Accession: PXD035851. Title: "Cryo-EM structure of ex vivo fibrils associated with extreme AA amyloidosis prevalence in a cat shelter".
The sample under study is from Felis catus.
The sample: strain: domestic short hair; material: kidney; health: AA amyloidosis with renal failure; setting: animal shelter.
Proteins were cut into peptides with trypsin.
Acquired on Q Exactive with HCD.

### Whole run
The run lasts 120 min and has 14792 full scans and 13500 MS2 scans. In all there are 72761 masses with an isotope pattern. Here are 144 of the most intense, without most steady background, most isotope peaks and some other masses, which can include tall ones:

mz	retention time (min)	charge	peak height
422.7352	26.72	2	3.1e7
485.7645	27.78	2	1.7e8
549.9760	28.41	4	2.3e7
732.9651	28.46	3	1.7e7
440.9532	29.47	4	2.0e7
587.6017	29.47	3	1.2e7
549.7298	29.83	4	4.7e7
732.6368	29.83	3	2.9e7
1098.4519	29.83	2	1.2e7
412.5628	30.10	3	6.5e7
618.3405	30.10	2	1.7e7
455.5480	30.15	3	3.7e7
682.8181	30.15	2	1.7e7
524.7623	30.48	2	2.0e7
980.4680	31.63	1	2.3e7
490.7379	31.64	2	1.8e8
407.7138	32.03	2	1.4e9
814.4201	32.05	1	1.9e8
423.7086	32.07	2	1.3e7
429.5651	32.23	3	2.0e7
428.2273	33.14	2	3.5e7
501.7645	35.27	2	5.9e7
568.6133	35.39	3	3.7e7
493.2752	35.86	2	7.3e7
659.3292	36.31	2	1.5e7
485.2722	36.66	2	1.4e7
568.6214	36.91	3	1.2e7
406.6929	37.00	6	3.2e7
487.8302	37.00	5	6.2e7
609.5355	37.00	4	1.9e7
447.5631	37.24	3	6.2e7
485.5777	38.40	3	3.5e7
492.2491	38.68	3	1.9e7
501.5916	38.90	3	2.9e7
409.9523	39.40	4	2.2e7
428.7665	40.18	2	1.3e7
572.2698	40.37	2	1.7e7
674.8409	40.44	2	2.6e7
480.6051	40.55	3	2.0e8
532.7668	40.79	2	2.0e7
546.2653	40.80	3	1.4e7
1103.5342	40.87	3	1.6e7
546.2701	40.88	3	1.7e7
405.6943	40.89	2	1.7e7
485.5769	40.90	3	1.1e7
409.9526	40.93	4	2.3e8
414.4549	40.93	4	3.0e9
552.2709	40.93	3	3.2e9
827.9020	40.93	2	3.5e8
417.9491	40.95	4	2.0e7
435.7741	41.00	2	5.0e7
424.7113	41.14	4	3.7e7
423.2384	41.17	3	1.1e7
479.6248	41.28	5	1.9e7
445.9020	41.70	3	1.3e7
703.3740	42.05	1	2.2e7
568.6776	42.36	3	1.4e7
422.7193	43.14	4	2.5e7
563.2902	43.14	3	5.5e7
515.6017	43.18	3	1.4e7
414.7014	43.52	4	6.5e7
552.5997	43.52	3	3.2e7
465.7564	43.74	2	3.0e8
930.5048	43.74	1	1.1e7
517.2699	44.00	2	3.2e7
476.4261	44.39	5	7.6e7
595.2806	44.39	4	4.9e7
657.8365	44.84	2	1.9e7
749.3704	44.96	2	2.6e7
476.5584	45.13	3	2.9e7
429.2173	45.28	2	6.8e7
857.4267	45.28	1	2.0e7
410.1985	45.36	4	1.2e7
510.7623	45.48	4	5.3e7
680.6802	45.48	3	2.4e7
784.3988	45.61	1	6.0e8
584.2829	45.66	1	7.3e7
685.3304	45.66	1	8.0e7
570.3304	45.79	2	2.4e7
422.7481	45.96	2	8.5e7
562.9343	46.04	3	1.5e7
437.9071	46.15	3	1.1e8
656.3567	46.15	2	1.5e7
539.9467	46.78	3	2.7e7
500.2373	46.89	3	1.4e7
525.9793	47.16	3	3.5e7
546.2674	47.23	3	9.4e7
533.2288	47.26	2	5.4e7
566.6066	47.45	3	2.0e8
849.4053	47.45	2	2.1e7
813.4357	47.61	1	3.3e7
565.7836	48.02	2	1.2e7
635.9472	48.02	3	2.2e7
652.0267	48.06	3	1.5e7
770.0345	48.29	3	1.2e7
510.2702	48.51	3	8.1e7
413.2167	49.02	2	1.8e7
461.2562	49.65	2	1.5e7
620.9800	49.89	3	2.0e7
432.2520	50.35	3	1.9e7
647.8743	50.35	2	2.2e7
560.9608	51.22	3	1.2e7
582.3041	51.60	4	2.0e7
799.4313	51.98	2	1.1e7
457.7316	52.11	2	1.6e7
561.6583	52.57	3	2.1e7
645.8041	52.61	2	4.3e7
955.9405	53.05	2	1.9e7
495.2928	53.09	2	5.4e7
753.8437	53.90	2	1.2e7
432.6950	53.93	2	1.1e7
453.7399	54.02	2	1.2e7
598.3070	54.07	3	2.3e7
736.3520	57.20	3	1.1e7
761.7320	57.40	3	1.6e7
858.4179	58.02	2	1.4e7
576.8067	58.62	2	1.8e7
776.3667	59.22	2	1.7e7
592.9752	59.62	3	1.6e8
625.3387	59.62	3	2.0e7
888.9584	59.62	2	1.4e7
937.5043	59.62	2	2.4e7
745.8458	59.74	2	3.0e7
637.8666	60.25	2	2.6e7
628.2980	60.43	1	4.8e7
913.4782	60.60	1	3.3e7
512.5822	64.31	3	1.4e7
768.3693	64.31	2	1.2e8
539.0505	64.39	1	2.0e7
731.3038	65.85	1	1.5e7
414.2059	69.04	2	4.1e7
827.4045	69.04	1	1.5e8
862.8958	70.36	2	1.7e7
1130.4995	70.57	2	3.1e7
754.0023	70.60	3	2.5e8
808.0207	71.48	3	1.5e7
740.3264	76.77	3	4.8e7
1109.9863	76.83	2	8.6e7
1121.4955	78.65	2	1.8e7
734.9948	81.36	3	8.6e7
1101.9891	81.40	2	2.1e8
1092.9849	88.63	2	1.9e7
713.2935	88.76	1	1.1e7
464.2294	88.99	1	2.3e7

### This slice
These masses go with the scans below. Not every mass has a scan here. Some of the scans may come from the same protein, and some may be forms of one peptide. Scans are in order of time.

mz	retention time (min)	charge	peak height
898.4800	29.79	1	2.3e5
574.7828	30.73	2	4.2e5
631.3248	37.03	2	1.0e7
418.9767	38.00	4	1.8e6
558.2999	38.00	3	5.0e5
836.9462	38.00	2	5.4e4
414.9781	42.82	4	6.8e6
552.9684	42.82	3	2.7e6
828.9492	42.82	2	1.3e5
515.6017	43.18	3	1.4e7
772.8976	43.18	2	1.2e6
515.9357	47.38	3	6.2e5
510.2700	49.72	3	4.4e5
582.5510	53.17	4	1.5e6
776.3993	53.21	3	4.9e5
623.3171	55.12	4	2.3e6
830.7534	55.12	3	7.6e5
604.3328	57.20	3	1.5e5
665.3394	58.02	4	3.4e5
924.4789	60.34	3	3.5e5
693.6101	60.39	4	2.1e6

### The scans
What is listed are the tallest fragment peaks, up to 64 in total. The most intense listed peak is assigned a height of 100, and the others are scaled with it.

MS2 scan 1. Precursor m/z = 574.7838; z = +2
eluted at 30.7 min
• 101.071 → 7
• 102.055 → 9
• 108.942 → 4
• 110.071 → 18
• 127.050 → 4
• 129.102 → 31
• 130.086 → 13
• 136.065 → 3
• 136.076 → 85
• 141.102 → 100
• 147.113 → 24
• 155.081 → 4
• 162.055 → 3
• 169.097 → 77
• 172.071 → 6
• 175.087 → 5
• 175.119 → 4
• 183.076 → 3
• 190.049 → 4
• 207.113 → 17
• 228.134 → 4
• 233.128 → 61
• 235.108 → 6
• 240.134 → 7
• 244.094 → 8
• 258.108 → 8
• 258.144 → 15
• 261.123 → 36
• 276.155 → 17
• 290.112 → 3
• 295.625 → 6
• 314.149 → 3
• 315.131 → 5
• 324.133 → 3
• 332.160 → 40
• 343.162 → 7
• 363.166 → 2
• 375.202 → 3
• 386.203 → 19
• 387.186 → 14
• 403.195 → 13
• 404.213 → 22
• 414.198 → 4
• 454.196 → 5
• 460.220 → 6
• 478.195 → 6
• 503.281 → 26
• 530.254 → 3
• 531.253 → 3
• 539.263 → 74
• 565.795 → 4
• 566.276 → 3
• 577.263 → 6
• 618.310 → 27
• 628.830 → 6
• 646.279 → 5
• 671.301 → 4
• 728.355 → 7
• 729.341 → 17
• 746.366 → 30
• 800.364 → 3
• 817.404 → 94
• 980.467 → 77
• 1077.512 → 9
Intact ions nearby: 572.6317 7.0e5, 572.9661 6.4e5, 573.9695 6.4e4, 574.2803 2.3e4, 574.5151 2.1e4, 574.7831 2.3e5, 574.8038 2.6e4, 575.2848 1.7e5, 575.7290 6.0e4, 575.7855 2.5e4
Ranking: {"APYAQDVQEK": "99%"}
Protein: Apolipoprotein A-IV (APOA4, M3W955)
Peak identities: immonium Q at 101.07, immonium E at 102.06, y1-H2O at 129.10, y1-NH3 at 130.09, immonium Y at 136.08, a2 at 141.10, y1 at 147.11, b2 at 169.10, internal YA-CO at 207.11, internal VQ at 228.13, internal PY-CO at 233.13, internal YA at 235.11, internal QD at 244.09, internal QE at 258.11, y2-H2O at 258.14, internal PY at 261.12, y2 at 276.16, b3-H2O at 314.15, internal AQD at 315.13, b3 at 332.16, internal QDV at 343.16, internal YAQ at 363.17, a4 at 375.20, y3-H2O at 386.20, y3-NH3 at 387.19, b4 at 403.20, y3 at 404.21, internal AQDV at 414.20, internal PYAQ at 460.22, internal YAQD at 478.20, y4 at 503.28, y9-H2O²⁺ at 530.25, b5 at 531.25, y9²⁺ at 539.26, y5 at 618.31, b6 at 646.28, y6-H2O at 728.36, y6-NH3 at 729.34, y6 at 746.37, y7 at 817.40, y8 at 980.47, y9 at 1077.51

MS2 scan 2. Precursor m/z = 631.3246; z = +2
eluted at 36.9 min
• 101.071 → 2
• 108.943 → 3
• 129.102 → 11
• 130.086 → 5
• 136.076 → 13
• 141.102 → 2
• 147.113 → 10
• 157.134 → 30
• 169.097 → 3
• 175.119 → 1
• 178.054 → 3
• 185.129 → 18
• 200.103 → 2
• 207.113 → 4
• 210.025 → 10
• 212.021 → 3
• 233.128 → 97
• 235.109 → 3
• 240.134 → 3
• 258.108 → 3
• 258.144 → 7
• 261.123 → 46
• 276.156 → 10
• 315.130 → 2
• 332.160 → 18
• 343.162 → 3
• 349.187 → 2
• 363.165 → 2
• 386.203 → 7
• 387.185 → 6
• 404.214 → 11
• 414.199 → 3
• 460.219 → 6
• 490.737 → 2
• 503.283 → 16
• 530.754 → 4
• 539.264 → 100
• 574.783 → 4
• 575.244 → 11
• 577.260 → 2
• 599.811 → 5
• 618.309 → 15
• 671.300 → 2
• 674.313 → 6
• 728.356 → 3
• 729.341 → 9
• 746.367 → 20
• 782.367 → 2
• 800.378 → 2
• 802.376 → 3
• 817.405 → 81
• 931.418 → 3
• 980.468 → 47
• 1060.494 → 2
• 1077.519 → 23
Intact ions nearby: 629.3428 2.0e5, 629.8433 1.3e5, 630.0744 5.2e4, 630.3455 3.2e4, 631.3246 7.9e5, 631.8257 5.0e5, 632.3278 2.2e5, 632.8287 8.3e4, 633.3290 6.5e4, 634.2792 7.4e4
Against scan 1, this peptide measures about 113.08 Da heavier. The peaks in common include scan 1's y3, y4, y5, y6, y7, y8, y9 and y9²⁺.
Ranking: {"LAPYAQDVQEK": "99%"}
Protein: Apolipoprotein A-IV (APOA4, M3W955)
Peak identities: immonium Q at 101.07, y1-H2O at 129.10, y1-NH3 at 130.09, immonium Y at 136.08, internal AP-CO at 141.10, y1 at 147.11, a2 at 157.13, internal AP at 169.10, b2 at 185.13, internal AQ at 200.10, internal YA-CO at 207.11, internal PY-CO at 233.13, internal YA at 235.11, internal QE at 258.11, y2-H2O at 258.14, internal PY at 261.12, y2 at 276.16, internal AQD at 315.13, internal APY at 332.16, internal QDV at 343.16, internal YAQ at 363.17, y3-H2O at 386.20, y3-NH3 at 387.19, y3 at 404.21, internal AQDV at 414.20, internal PYAQ at 460.22, y8²⁺ at 490.74, y4 at 503.28, y9-NH3²⁺ at 530.75, y9²⁺ at 539.26, y10²⁺ at 574.78, internal PYAQD at 575.24, y5 at 618.31, internal PYAQDV at 674.31, y6-H2O at 728.36, y6-NH3 at 729.34, y6 at 746.37, y7-NH3 at 800.38, y7 at 817.41, y8 at 980.47, y9-NH3 at 1060.49, y9 at 1077.52

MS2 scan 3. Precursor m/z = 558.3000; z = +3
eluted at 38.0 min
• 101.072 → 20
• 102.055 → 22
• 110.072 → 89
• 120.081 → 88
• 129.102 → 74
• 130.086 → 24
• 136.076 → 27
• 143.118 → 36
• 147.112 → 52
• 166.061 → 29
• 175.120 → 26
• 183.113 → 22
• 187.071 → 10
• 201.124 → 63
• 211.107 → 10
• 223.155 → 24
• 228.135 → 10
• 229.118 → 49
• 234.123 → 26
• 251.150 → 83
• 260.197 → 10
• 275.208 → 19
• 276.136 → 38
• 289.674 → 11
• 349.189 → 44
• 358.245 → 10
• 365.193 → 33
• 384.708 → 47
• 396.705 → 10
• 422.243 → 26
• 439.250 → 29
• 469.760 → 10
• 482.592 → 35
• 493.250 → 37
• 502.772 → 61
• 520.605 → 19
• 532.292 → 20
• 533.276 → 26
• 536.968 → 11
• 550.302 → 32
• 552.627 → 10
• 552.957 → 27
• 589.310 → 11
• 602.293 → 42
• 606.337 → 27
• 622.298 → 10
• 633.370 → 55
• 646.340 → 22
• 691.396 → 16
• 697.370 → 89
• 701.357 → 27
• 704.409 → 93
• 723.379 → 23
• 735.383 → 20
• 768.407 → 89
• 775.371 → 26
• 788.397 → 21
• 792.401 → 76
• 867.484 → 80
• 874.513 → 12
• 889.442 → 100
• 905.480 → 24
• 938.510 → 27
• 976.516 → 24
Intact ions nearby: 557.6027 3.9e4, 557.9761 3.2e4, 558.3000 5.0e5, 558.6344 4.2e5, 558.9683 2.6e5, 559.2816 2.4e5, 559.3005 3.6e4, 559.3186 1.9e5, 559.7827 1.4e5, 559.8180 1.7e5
Ranking: {"LNHQLEGLAFQM[+15.9949]KK": "99%"}
Protein: Apolipoprotein A-IV (APOA4, M3W955)
Peak identities: immonium Q at 101.07, immonium E at 102.06, immonium H at 110.07, immonium F at 120.08, y1-H2O at 129.10, y1-NH3 at 130.09, y1 at 147.11, internal EG at 187.07, b2-NH3 at 211.11, b2 at 228.14, y2 at 275.21, internal FQ at 276.14, y5²⁺ at 349.19, y3-CH4SO at 358.25, b3 at 365.19, y6²⁺ at 384.71, b7²⁺ at 396.71, y3 at 422.24, y8²⁺ at 469.76, y12³⁺ at 482.59, b4 at 493.25, y13³⁺ at 520.61, y4-H2O at 532.29, y4-NH3 at 533.28, precursor-CH4SO³⁺ at 536.97, y4 at 550.30, precursor-NH3³⁺ at 552.63, b5-NH3 at 589.31, b5 at 606.34, y5-CH4SO at 633.37, y11-NH3²⁺ at 646.34, y5 at 697.37, y6-CH4SO at 704.41, y12²⁺ at 723.38, b6 at 735.38, y6 at 768.41, b7-NH3 at 775.37, b7 at 792.40, y8-CH4SO at 874.51, b8 at 905.48, y8 at 938.51, b9 at 976.52

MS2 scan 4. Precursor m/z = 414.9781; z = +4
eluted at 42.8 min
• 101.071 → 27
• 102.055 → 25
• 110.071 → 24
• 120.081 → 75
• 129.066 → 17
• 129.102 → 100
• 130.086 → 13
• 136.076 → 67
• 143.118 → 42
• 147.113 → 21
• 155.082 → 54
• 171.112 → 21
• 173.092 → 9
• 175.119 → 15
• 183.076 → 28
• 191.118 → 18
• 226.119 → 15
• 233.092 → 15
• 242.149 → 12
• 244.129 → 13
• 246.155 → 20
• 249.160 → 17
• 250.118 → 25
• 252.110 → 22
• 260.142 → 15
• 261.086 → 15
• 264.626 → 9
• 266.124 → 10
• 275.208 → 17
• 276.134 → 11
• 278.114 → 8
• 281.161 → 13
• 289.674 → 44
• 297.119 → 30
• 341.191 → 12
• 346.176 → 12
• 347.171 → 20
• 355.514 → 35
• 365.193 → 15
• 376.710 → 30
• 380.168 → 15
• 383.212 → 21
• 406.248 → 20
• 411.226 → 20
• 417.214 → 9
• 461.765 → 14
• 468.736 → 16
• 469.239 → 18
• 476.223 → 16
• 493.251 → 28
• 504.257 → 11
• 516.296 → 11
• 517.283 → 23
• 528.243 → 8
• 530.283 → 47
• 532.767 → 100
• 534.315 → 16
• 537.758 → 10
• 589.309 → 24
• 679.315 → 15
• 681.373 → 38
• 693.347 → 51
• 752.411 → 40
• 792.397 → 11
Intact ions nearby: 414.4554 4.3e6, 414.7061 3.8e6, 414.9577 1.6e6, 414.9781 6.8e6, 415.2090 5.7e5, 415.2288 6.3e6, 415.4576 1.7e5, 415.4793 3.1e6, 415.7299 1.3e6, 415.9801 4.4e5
Relative to scan 3, this peptide measures about 15.99 Da lighter. Shared peaks include that scan's b3, b4, b7, y1 and y2. Moved by the same mass, divided by the ion's charge: that scan's y3 to 406.25, y5 to 681.37, y5²⁺ to 341.19, y6 to 752.41, y6²⁺ to 376.71.
Ranking: {"LNHQLEGLAFQMKK": "99%"}
Protein: Apolipoprotein A-IV (APOA4, M3W955)
Peak identities: immonium Q at 101.07, immonium E at 102.06, immonium H at 110.07, immonium F at 120.08, y1-H2O at 129.10, y1-NH3 at 130.09, y1 at 147.11, internal GLA at 242.15, y2 at 275.21, y5²⁺ at 341.19, internal AFQ at 347.17, b3 at 365.19, y6²⁺ at 376.71, internal NHQ at 380.17, y3 at 406.25, y8²⁺ at 461.77, b4-NH3 at 476.22, b4 at 493.25, y4-H2O at 516.30, y4-NH3 at 517.28, b5-NH3 at 589.31, y5 at 681.37, y6 at 752.41, b7 at 792.40

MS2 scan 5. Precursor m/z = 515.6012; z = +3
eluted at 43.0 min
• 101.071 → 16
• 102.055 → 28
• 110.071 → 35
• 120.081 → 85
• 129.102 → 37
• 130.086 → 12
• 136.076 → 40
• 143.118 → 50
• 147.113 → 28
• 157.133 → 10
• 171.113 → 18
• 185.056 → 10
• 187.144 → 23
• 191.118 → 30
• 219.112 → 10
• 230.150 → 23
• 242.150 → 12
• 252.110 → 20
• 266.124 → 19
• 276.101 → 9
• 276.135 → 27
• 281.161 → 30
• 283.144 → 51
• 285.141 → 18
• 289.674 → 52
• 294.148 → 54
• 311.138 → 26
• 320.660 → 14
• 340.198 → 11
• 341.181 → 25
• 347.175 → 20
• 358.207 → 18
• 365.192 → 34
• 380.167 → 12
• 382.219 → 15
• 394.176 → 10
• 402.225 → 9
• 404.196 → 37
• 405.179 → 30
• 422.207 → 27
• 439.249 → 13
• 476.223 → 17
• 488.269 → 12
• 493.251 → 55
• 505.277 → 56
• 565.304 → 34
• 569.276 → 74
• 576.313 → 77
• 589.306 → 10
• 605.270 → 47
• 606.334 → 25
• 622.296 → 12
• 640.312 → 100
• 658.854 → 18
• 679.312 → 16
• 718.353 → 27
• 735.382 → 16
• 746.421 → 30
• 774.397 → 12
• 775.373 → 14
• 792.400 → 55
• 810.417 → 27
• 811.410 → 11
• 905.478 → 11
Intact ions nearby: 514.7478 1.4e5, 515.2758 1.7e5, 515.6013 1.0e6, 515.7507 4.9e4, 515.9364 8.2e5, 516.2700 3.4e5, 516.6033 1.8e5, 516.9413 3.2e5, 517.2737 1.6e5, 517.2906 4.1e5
Relative to scan 3, the neutral mass is about 128.10 Da lighter. Recurring here: scan 3's b3, b4, b5, b6, b7, b8 and y1. Moved by the same mass, divided by the ion's charge: scan 3's y3 to 294.15 (y2 here), y4 to 422.21 (y3 here), y5 to 569.28 (y4 here), y5²⁺ to 285.14 (y4²⁺ here), y6 to 640.31 (y5 here).
Ranking: {"LNHQLEGLAFQM[+15.9949]K": "99%"}
Protein: Apolipoprotein A-IV (APOA4, M3W955)
Peak identities: immonium Q at 101.07, immonium E at 102.06, immonium H at 110.07, immonium F at 120.08, y1-H2O at 129.10, y1-NH3 at 130.09, internal GL-CO at 143.12, y1 at 147.11, internal GL at 171.11, internal AF-CO at 191.12, internal AF at 219.11, y2-CH4SO at 230.15, internal QL at 242.15, internal NH at 252.11, internal HQ at 266.12, internal QM[+15.9949] at 276.10, y2-H2O at 276.14, y4²⁺ at 285.14, y2 at 294.15, y5²⁺ at 320.66, y3-CH4SO at 358.21, b3 at 365.19, internal NHQ at 380.17, y3-H2O at 404.20, y3-NH3 at 405.18, y3 at 422.21, b4-NH3 at 476.22, b4 at 493.25, y4-CH4SO at 505.28, y4 at 569.28, y5-CH4SO at 576.31, b5-NH3 at 589.31, b5 at 606.33, y5 at 640.31, b6-NH3 at 718.35, b6 at 735.38, y7-CH4SO at 746.42, b7-NH3 at 775.37, b7 at 792.40, y7 at 810.42, b8 at 905.48

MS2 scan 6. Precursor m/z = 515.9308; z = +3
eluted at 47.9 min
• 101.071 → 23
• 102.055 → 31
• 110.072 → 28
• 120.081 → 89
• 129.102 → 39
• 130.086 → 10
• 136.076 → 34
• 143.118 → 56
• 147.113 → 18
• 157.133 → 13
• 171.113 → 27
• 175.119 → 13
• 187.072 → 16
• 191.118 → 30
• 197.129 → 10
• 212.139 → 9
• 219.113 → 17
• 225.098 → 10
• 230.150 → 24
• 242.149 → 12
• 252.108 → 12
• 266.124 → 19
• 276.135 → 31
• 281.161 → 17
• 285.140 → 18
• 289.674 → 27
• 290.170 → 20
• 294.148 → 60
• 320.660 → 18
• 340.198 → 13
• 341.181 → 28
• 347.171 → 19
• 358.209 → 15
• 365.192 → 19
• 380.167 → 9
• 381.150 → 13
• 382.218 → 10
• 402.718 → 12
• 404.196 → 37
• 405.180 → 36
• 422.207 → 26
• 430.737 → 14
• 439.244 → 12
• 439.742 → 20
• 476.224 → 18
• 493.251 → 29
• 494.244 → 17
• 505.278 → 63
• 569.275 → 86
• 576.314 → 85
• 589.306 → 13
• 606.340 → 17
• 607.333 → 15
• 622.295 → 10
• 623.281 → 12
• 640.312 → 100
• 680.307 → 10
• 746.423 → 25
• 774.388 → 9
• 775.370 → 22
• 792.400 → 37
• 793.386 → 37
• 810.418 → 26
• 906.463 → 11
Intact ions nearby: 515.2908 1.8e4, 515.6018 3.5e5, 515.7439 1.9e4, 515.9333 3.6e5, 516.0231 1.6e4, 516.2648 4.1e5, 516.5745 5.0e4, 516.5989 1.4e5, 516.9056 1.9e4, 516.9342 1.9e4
Ranking: {"LNHQLEGLAFQM[+15.9949]K at M+1": "65%", "LNHQ[+0.9840]LEGLAFQM[+15.9949]K": "10%"}
Protein: Apolipoprotein A-IV (APOA4, M3W955), if the peptide is right
Peak identities, assuming the first: immonium Q at 101.07, immonium E at 102.06, immonium H at 110.07, immonium F at 120.08, y1-H2O at 129.10, y1-NH3 at 130.09, internal GL-CO at 143.12, y1 at 147.11, internal GL at 171.11, internal EG at 187.07, internal AF-CO at 191.12, internal AF at 219.11, y2-CH4SO at 230.15, internal QL at 242.15, internal NH at 252.11, internal HQ at 266.12, internal FQ at 276.14, y4²⁺ at 285.14, y2 at 294.15, y5²⁺ at 320.66, internal AFQ at 347.17, y3-CH4SO at 358.21, b3 at 365.19, internal NHQ at 380.17, y3-H2O at 404.20, y3-NH3 at 405.18, y3 at 422.21, b4-NH3 at 476.22, b4 at 493.25, y4-CH4SO at 505.28, y4 at 569.28, y5-CH4SO at 576.31, b5-NH3 at 589.31, b5 at 606.34, y5-NH3 at 623.28, y5 at 640.31, y7-CH4SO at 746.42, b7-H2O at 774.39, b7-NH3 at 775.37, b7 at 792.40, y7-NH3 at 793.39, y7 at 810.42

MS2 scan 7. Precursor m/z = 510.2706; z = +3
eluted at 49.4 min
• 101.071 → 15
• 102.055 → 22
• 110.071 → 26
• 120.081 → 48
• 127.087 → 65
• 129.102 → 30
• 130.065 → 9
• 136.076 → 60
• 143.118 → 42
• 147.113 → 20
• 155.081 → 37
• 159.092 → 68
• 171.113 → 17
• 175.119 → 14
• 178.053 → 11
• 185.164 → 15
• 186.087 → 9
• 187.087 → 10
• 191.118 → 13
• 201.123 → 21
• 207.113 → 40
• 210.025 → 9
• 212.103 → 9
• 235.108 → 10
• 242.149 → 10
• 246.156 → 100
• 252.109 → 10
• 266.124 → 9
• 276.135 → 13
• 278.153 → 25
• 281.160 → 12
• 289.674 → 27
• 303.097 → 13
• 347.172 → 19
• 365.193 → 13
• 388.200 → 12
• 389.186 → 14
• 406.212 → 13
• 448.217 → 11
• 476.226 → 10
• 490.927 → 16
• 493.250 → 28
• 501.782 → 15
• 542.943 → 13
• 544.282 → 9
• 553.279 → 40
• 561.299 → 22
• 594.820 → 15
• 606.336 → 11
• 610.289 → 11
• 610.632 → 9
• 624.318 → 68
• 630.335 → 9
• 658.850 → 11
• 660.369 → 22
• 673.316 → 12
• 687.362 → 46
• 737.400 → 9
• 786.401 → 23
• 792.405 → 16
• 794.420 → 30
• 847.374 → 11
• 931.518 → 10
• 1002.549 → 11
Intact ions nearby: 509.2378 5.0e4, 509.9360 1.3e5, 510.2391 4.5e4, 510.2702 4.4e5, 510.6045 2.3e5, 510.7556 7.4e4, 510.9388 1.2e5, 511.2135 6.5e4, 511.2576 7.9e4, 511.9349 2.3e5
Against scan 5, this peptide measures about 15.99 Da lighter. Shared peaks include scan 5's b3, b4, b5, b7 and y1. Shifted by that mass: that scan's y2 to 278.15, y3 to 406.21, y4 to 553.28, y5 to 624.32, y7 to 794.42.
Ranking: {"LNHQLEGLAFQMK": "99%"}
Protein: Apolipoprotein A-IV (APOA4, M3W955)
Peak identities: immonium Q at 101.07, immonium E at 102.06, immonium H at 110.07, immonium F at 120.08, y1-H2O at 129.10, y1 at 147.11, internal GLA at 242.15, y2 at 278.15, internal AFQ at 347.17, b3 at 365.19, y3-H2O at 388.20, y3-NH3 at 389.19, y3 at 406.21, b4-NH3 at 476.23, b4 at 493.25, y4 at 553.28, b5 at 606.34, y5 at 624.32, y6 at 737.40, b7 at 792.41, y7 at 794.42

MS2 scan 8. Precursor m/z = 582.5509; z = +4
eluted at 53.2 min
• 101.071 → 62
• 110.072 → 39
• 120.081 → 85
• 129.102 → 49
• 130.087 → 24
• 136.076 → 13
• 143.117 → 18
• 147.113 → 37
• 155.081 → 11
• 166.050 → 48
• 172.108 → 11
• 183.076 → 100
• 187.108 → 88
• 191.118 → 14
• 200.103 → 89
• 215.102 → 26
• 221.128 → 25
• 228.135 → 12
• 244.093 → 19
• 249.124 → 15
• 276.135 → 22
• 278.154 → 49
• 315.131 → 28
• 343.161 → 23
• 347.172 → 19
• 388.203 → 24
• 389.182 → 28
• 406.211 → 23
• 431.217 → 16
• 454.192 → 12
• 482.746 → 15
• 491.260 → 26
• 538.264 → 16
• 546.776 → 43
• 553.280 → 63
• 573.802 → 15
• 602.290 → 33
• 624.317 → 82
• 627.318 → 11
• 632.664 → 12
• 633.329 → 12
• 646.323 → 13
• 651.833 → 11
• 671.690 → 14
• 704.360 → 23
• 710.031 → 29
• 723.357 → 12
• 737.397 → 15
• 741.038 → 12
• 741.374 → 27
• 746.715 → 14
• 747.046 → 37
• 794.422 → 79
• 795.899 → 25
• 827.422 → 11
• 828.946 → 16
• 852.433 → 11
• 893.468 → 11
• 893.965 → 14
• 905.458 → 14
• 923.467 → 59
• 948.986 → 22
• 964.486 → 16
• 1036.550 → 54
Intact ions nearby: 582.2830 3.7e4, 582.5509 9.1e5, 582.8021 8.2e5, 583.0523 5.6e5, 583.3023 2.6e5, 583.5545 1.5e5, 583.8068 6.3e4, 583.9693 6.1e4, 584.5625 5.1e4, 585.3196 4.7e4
Relative to scan 7, the neutral mass is about 798.38 Da heavier. The peaks in common include that scan's y1, y2, y3, y4, y5, y6 and y7.
Ranking: {"AQDVQEKLNHQLEGLAFQMK": "99%"}
Protein: Apolipoprotein A-IV (APOA4, M3W955)
Peak identities: immonium Q at 101.07, immonium H at 110.07, immonium F at 120.08, y1-H2O at 129.10, y1-NH3 at 130.09, y1 at 147.11, a2 at 172.11, b2-NH3 at 183.08, internal DV-CO at 187.11, b2 at 200.10, internal DV at 215.10, internal VQ at 228.14, internal QD at 244.09, internal FQ at 276.14, y2 at 278.15, b3 at 315.13, internal QDV at 343.16, internal AFQ at 347.17, y3-H2O at 388.20, y3-NH3 at 389.18, y3 at 406.21, b11³⁺ at 431.22, y4 at 553.28, y10-H2O²⁺ at 573.80, y5 at 624.32, b11²⁺ at 646.32, y17³⁺ at 671.69, y18³⁺ at 710.03, y6 at 737.40, y7 at 794.42, b14²⁺ at 795.90, y14²⁺ at 828.95, b15²⁺ at 852.43, y15²⁺ at 893.47, y15²⁺ iso1 at 893.97, y8-H2O at 905.46, y8 at 923.47, y16-NH3²⁺ at 948.99, y9 at 1036.55

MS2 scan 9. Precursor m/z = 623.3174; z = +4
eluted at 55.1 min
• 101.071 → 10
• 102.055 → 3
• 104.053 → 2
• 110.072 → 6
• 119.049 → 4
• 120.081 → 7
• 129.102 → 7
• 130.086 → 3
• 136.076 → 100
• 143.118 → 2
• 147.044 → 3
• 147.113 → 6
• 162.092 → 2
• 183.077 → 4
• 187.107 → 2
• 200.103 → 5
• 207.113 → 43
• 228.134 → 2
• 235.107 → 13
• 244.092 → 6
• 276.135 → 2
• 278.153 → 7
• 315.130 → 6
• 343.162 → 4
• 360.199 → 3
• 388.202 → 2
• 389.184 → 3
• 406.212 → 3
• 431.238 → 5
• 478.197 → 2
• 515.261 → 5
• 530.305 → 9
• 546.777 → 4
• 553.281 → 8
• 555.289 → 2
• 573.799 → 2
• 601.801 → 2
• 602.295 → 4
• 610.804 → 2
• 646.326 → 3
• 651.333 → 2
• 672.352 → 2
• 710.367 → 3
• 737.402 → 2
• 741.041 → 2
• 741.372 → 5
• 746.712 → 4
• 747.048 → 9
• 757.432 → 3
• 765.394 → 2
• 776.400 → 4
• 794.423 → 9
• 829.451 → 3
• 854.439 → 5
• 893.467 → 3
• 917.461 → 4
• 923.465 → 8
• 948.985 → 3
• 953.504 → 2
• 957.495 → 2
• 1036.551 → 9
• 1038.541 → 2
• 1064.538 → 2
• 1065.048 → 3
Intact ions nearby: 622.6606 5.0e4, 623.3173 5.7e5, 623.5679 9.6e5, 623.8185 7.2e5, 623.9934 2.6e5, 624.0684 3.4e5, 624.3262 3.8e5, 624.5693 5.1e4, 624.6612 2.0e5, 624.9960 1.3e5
Relative to scan 8, the neutral mass is about 163.07 Da heavier. The peaks in common include that scan's y2, y3, y4, y6, y7, y8, y9 and y15²⁺. Moved by the same mass: that scan's b3 to 478.20 (b4 here).
Ranking: {"YAQDVQEKLNHQLEGLAFQMK": "99%"}
Protein: Apolipoprotein A-IV (APOA4, M3W955)
Peak identities: immonium Q at 101.07, immonium E at 102.06, immonium M at 104.05, immonium H at 110.07, immonium F at 120.08, y1-H2O at 129.10, y1-NH3 at 130.09, immonium Y at 136.08, y1 at 147.11, internal AQ at 200.10, a2 at 207.11, internal VQ at 228.13, b2 at 235.11, internal QD at 244.09, internal FQ at 276.14, y2 at 278.15, internal AQD at 315.13, internal QDV at 343.16, y3-H2O at 388.20, y3-NH3 at 389.18, y3 at 406.21, b4 at 478.20, y4 at 553.28, y10-H2O²⁺ at 573.80, y11²⁺ at 651.33, y6 at 737.40, y20³⁺ at 776.40, y7 at 794.42, y15²⁺ at 893.47, y8 at 923.47, y16-NH3²⁺ at 948.99, y16²⁺ at 957.50, y9 at 1036.55, y18²⁺ at 1064.54, y18²⁺ iso1 at 1065.05

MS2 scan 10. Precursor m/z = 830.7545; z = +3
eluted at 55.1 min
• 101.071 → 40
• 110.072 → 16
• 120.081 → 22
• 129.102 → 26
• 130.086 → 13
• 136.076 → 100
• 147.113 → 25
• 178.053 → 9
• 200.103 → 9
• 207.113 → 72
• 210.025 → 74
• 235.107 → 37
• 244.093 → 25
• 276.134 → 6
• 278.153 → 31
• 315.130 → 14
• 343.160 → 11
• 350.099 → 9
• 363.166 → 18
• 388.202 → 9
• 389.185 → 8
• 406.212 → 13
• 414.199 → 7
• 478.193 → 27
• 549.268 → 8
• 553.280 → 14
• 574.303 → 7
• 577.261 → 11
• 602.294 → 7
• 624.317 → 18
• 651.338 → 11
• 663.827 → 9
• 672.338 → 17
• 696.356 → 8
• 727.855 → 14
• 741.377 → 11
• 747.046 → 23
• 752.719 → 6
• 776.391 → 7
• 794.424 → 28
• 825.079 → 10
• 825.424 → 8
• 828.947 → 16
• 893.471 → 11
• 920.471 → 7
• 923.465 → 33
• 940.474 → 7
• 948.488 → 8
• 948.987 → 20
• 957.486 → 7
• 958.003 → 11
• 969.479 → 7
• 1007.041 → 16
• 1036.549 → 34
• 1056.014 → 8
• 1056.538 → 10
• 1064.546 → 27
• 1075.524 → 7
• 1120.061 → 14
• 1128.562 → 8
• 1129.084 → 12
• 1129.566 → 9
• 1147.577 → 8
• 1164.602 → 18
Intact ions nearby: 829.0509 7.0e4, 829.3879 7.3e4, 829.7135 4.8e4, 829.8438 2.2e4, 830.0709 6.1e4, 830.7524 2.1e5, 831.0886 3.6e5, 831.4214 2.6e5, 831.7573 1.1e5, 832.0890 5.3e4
Same neutral mass as scan 9, at another charge and at about the same time. Shared peaks include scan 9's y3, y4, y7, y8, y9, y11²⁺, y15²⁺ and y18²⁺.
Ranking: {"YAQDVQEKLNHQLEGLAFQMK": "99%"}
Protein: Apolipoprotein A-IV (APOA4, M3W955)
Peak identities: immonium Q at 101.07, immonium H at 110.07, immonium F at 120.08, y1-H2O at 129.10, y1-NH3 at 130.09, immonium Y at 136.08, y1 at 147.11, internal AQ at 200.10, a2 at 207.11, b2 at 235.11, internal QD at 244.09, internal FQ at 276.13, y2 at 278.15, internal AQD at 315.13, internal QDV at 343.16, b3 at 363.17, y3-H2O at 388.20, y3-NH3 at 389.19, y3 at 406.21, internal AQDV at 414.20, b4 at 478.19, a5 at 549.27, y4 at 553.28, b5 at 577.26, y5 at 624.32, y11²⁺ at 651.34, b11²⁺ at 663.83, b12²⁺ at 727.86, y19³⁺ at 752.72, y7 at 794.42, precursor-NH3³⁺ at 825.08, y14²⁺ at 828.95, y15²⁺ at 893.47, y8 at 923.47, y16-H2O²⁺ at 948.49, y16-NH3²⁺ at 948.99, y17²⁺ at 1007.04, y9 at 1036.55, y18²⁺ at 1064.55, y19-NH3²⁺ at 1120.06, y10-NH3 at 1147.58, y10 at 1164.60

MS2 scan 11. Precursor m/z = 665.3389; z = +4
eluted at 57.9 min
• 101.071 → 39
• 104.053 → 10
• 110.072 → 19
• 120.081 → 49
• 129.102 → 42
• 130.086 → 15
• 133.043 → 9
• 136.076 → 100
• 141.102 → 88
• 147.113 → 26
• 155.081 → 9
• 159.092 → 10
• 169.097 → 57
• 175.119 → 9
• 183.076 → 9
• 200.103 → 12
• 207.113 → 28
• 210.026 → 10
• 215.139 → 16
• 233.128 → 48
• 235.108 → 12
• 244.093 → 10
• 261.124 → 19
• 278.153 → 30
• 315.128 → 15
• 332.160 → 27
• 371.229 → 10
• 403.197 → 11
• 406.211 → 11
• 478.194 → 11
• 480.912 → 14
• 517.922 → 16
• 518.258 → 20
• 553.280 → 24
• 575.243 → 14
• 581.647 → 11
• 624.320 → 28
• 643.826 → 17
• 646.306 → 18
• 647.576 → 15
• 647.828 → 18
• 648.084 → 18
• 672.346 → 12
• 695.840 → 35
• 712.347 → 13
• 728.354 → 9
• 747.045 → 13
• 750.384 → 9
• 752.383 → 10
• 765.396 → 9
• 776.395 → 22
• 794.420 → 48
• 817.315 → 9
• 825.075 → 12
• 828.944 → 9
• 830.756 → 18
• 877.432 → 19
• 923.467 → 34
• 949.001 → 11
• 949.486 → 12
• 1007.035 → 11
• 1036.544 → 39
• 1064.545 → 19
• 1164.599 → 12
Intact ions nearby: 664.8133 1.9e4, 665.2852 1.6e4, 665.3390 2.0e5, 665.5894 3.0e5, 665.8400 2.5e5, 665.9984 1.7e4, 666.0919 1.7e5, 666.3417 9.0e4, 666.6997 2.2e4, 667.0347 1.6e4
Compared with scan 10, this peptide measures about 168.08 Da heavier. Shared peaks include that scan's y5, y7, y8, y9, y10, y14²⁺, y17²⁺ and y18²⁺. Shifted by that mass: that scan's b2 to 403.20 (b4 here).
Ranking: {"APYAQDVQEKLNHQLEGLAFQMK": "99%"}
Protein: Apolipoprotein A-IV (APOA4, M3W955)
Peak identities: immonium Q at 101.07, immonium M at 104.05, immonium H at 110.07, immonium F at 120.08, y1-H2O at 129.10, y1-NH3 at 130.09, immonium Y at 136.08, a2 at 141.10, y1 at 147.11, b2 at 169.10, internal AQ at 200.10, internal YA-CO at 207.11, internal YA at 235.11, internal QD at 244.09, y2-NH3 at 261.12, y2 at 278.15, internal AQD at 315.13, b3 at 332.16, internal EKL at 371.23, b4 at 403.20, y3 at 406.21, internal YAQD at 478.19, y4 at 553.28, internal PYAQD at 575.24, y5 at 624.32, y22⁴⁺ at 647.58, y22⁴⁺ iso1 at 647.83, y22⁴⁺ iso2 at 648.08, y20³⁺ at 776.40, y7 at 794.42, y14²⁺ at 828.94, y21³⁺ at 830.76, y8 at 923.47, y17²⁺ at 1007.04, y9 at 1036.54, y18²⁺ at 1064.55, y10 at 1164.60

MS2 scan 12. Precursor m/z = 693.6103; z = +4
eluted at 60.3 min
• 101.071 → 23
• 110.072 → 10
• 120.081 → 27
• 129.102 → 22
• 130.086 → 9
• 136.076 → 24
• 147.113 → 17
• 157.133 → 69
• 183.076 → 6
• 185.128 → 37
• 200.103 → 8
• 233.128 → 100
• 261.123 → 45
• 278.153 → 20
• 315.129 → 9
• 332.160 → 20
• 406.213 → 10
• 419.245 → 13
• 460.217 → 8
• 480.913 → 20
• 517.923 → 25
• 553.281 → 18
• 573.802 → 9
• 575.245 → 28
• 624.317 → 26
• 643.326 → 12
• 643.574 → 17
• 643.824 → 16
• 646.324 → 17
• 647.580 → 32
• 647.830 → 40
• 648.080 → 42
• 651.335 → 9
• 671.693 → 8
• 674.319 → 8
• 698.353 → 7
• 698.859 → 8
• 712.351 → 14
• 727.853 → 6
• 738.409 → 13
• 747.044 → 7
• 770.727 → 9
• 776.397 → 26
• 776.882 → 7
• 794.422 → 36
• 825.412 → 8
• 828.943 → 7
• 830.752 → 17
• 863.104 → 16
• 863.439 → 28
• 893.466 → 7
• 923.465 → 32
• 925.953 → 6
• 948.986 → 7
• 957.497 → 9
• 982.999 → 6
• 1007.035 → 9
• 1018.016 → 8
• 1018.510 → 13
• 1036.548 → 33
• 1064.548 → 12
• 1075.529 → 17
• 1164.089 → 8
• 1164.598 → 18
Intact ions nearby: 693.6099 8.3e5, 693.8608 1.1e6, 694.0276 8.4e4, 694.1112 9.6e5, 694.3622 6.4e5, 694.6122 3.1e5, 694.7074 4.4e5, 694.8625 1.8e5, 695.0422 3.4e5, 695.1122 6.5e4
Compared with scan 11, this peptide measures about 113.09 Da heavier. The peaks in common include that scan's y9, y10, y14²⁺, y17²⁺, y18²⁺, y20³⁺, y21³⁺ and y22⁴⁺.
Ranking: {"LAPYAQDVQEKLNHQLEGLAFQMK": "99%"}
Protein: Apolipoprotein A-IV (APOA4, M3W955)
Peak identities: immonium Q at 101.07, immonium H at 110.07, immonium F at 120.08, y1-H2O at 129.10, y1-NH3 at 130.09, immonium Y at 136.08, y1 at 147.11, a2 at 157.13, b2 at 185.13, internal AQ at 200.10, y2-NH3 at 261.12, y2 at 278.15, internal AQD at 315.13, internal APY at 332.16, y3 at 406.21, internal PYAQ at 460.22, y4 at 553.28, y10-H2O²⁺ at 573.80, internal PYAQD at 575.25, y5 at 624.32, y22⁴⁺ at 647.58, y22⁴⁺ iso1 at 647.83, y22⁴⁺ iso2 at 648.08, y11²⁺ at 651.34, y17³⁺ at 671.69, y20³⁺ at 776.40, y7 at 794.42, y14²⁺ at 828.94, y21³⁺ at 830.75, y22³⁺ at 863.10, y22³⁺ iso1 at 863.44, y15²⁺ at 893.47, y8 at 923.47, y16-NH3²⁺ at 948.99, y16²⁺ at 957.50, y17²⁺ at 1007.04, b18²⁺ at 1018.02, b18²⁺ iso1 at 1018.51, y9 at 1036.55, y18²⁺ at 1064.55, y20²⁺ at 1164.09, y10 at 1164.60

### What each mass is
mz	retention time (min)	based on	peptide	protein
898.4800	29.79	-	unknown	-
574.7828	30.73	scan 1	APYAQDVQEK	APOA4
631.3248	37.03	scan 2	LAPYAQDVQEK	APOA4
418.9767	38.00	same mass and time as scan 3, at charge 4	LNHQLEGLAFQM[+15.9949]KK	APOA4
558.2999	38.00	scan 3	LNHQLEGLAFQM[+15.9949]KK	APOA4
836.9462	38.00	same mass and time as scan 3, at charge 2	LNHQLEGLAFQM[+15.9949]KK	APOA4
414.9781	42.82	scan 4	LNHQLEGLAFQMKK	APOA4
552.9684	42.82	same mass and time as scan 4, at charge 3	LNHQLEGLAFQMKK	APOA4
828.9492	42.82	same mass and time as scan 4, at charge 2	LNHQLEGLAFQMKK	APOA4
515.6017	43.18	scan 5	LNHQLEGLAFQM[+15.9949]K	APOA4
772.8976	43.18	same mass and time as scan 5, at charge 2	LNHQLEGLAFQM[+15.9949]K	APOA4
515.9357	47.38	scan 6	LNHQLEGLAFQM[+15.9949]K at M+1 (uncertain)	APOA4, if the peptide is right
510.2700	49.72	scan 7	LNHQLEGLAFQMK	APOA4
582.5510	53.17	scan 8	AQDVQEKLNHQLEGLAFQMK	APOA4
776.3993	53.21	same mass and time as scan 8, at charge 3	AQDVQEKLNHQLEGLAFQMK	APOA4
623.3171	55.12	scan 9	YAQDVQEKLNHQLEGLAFQMK	APOA4
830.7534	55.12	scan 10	YAQDVQEKLNHQLEGLAFQMK	APOA4
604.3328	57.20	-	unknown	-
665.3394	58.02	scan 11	APYAQDVQEKLNHQLEGLAFQMK	APOA4
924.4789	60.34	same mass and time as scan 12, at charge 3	LAPYAQDVQEKLNHQLEGLAFQMK	APOA4
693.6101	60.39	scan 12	LAPYAQDVQEKLNHQLEGLAFQMK	APOA4

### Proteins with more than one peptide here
- Scans 1, 2, 3, 4, 5, 7, 8, 9, 10, 11 and 12: 8 peptides of Apolipoprotein A-IV (APOA4, M3W955). These scans cover residues 223-247 of its 382 residues. Scan 6 may belong here too.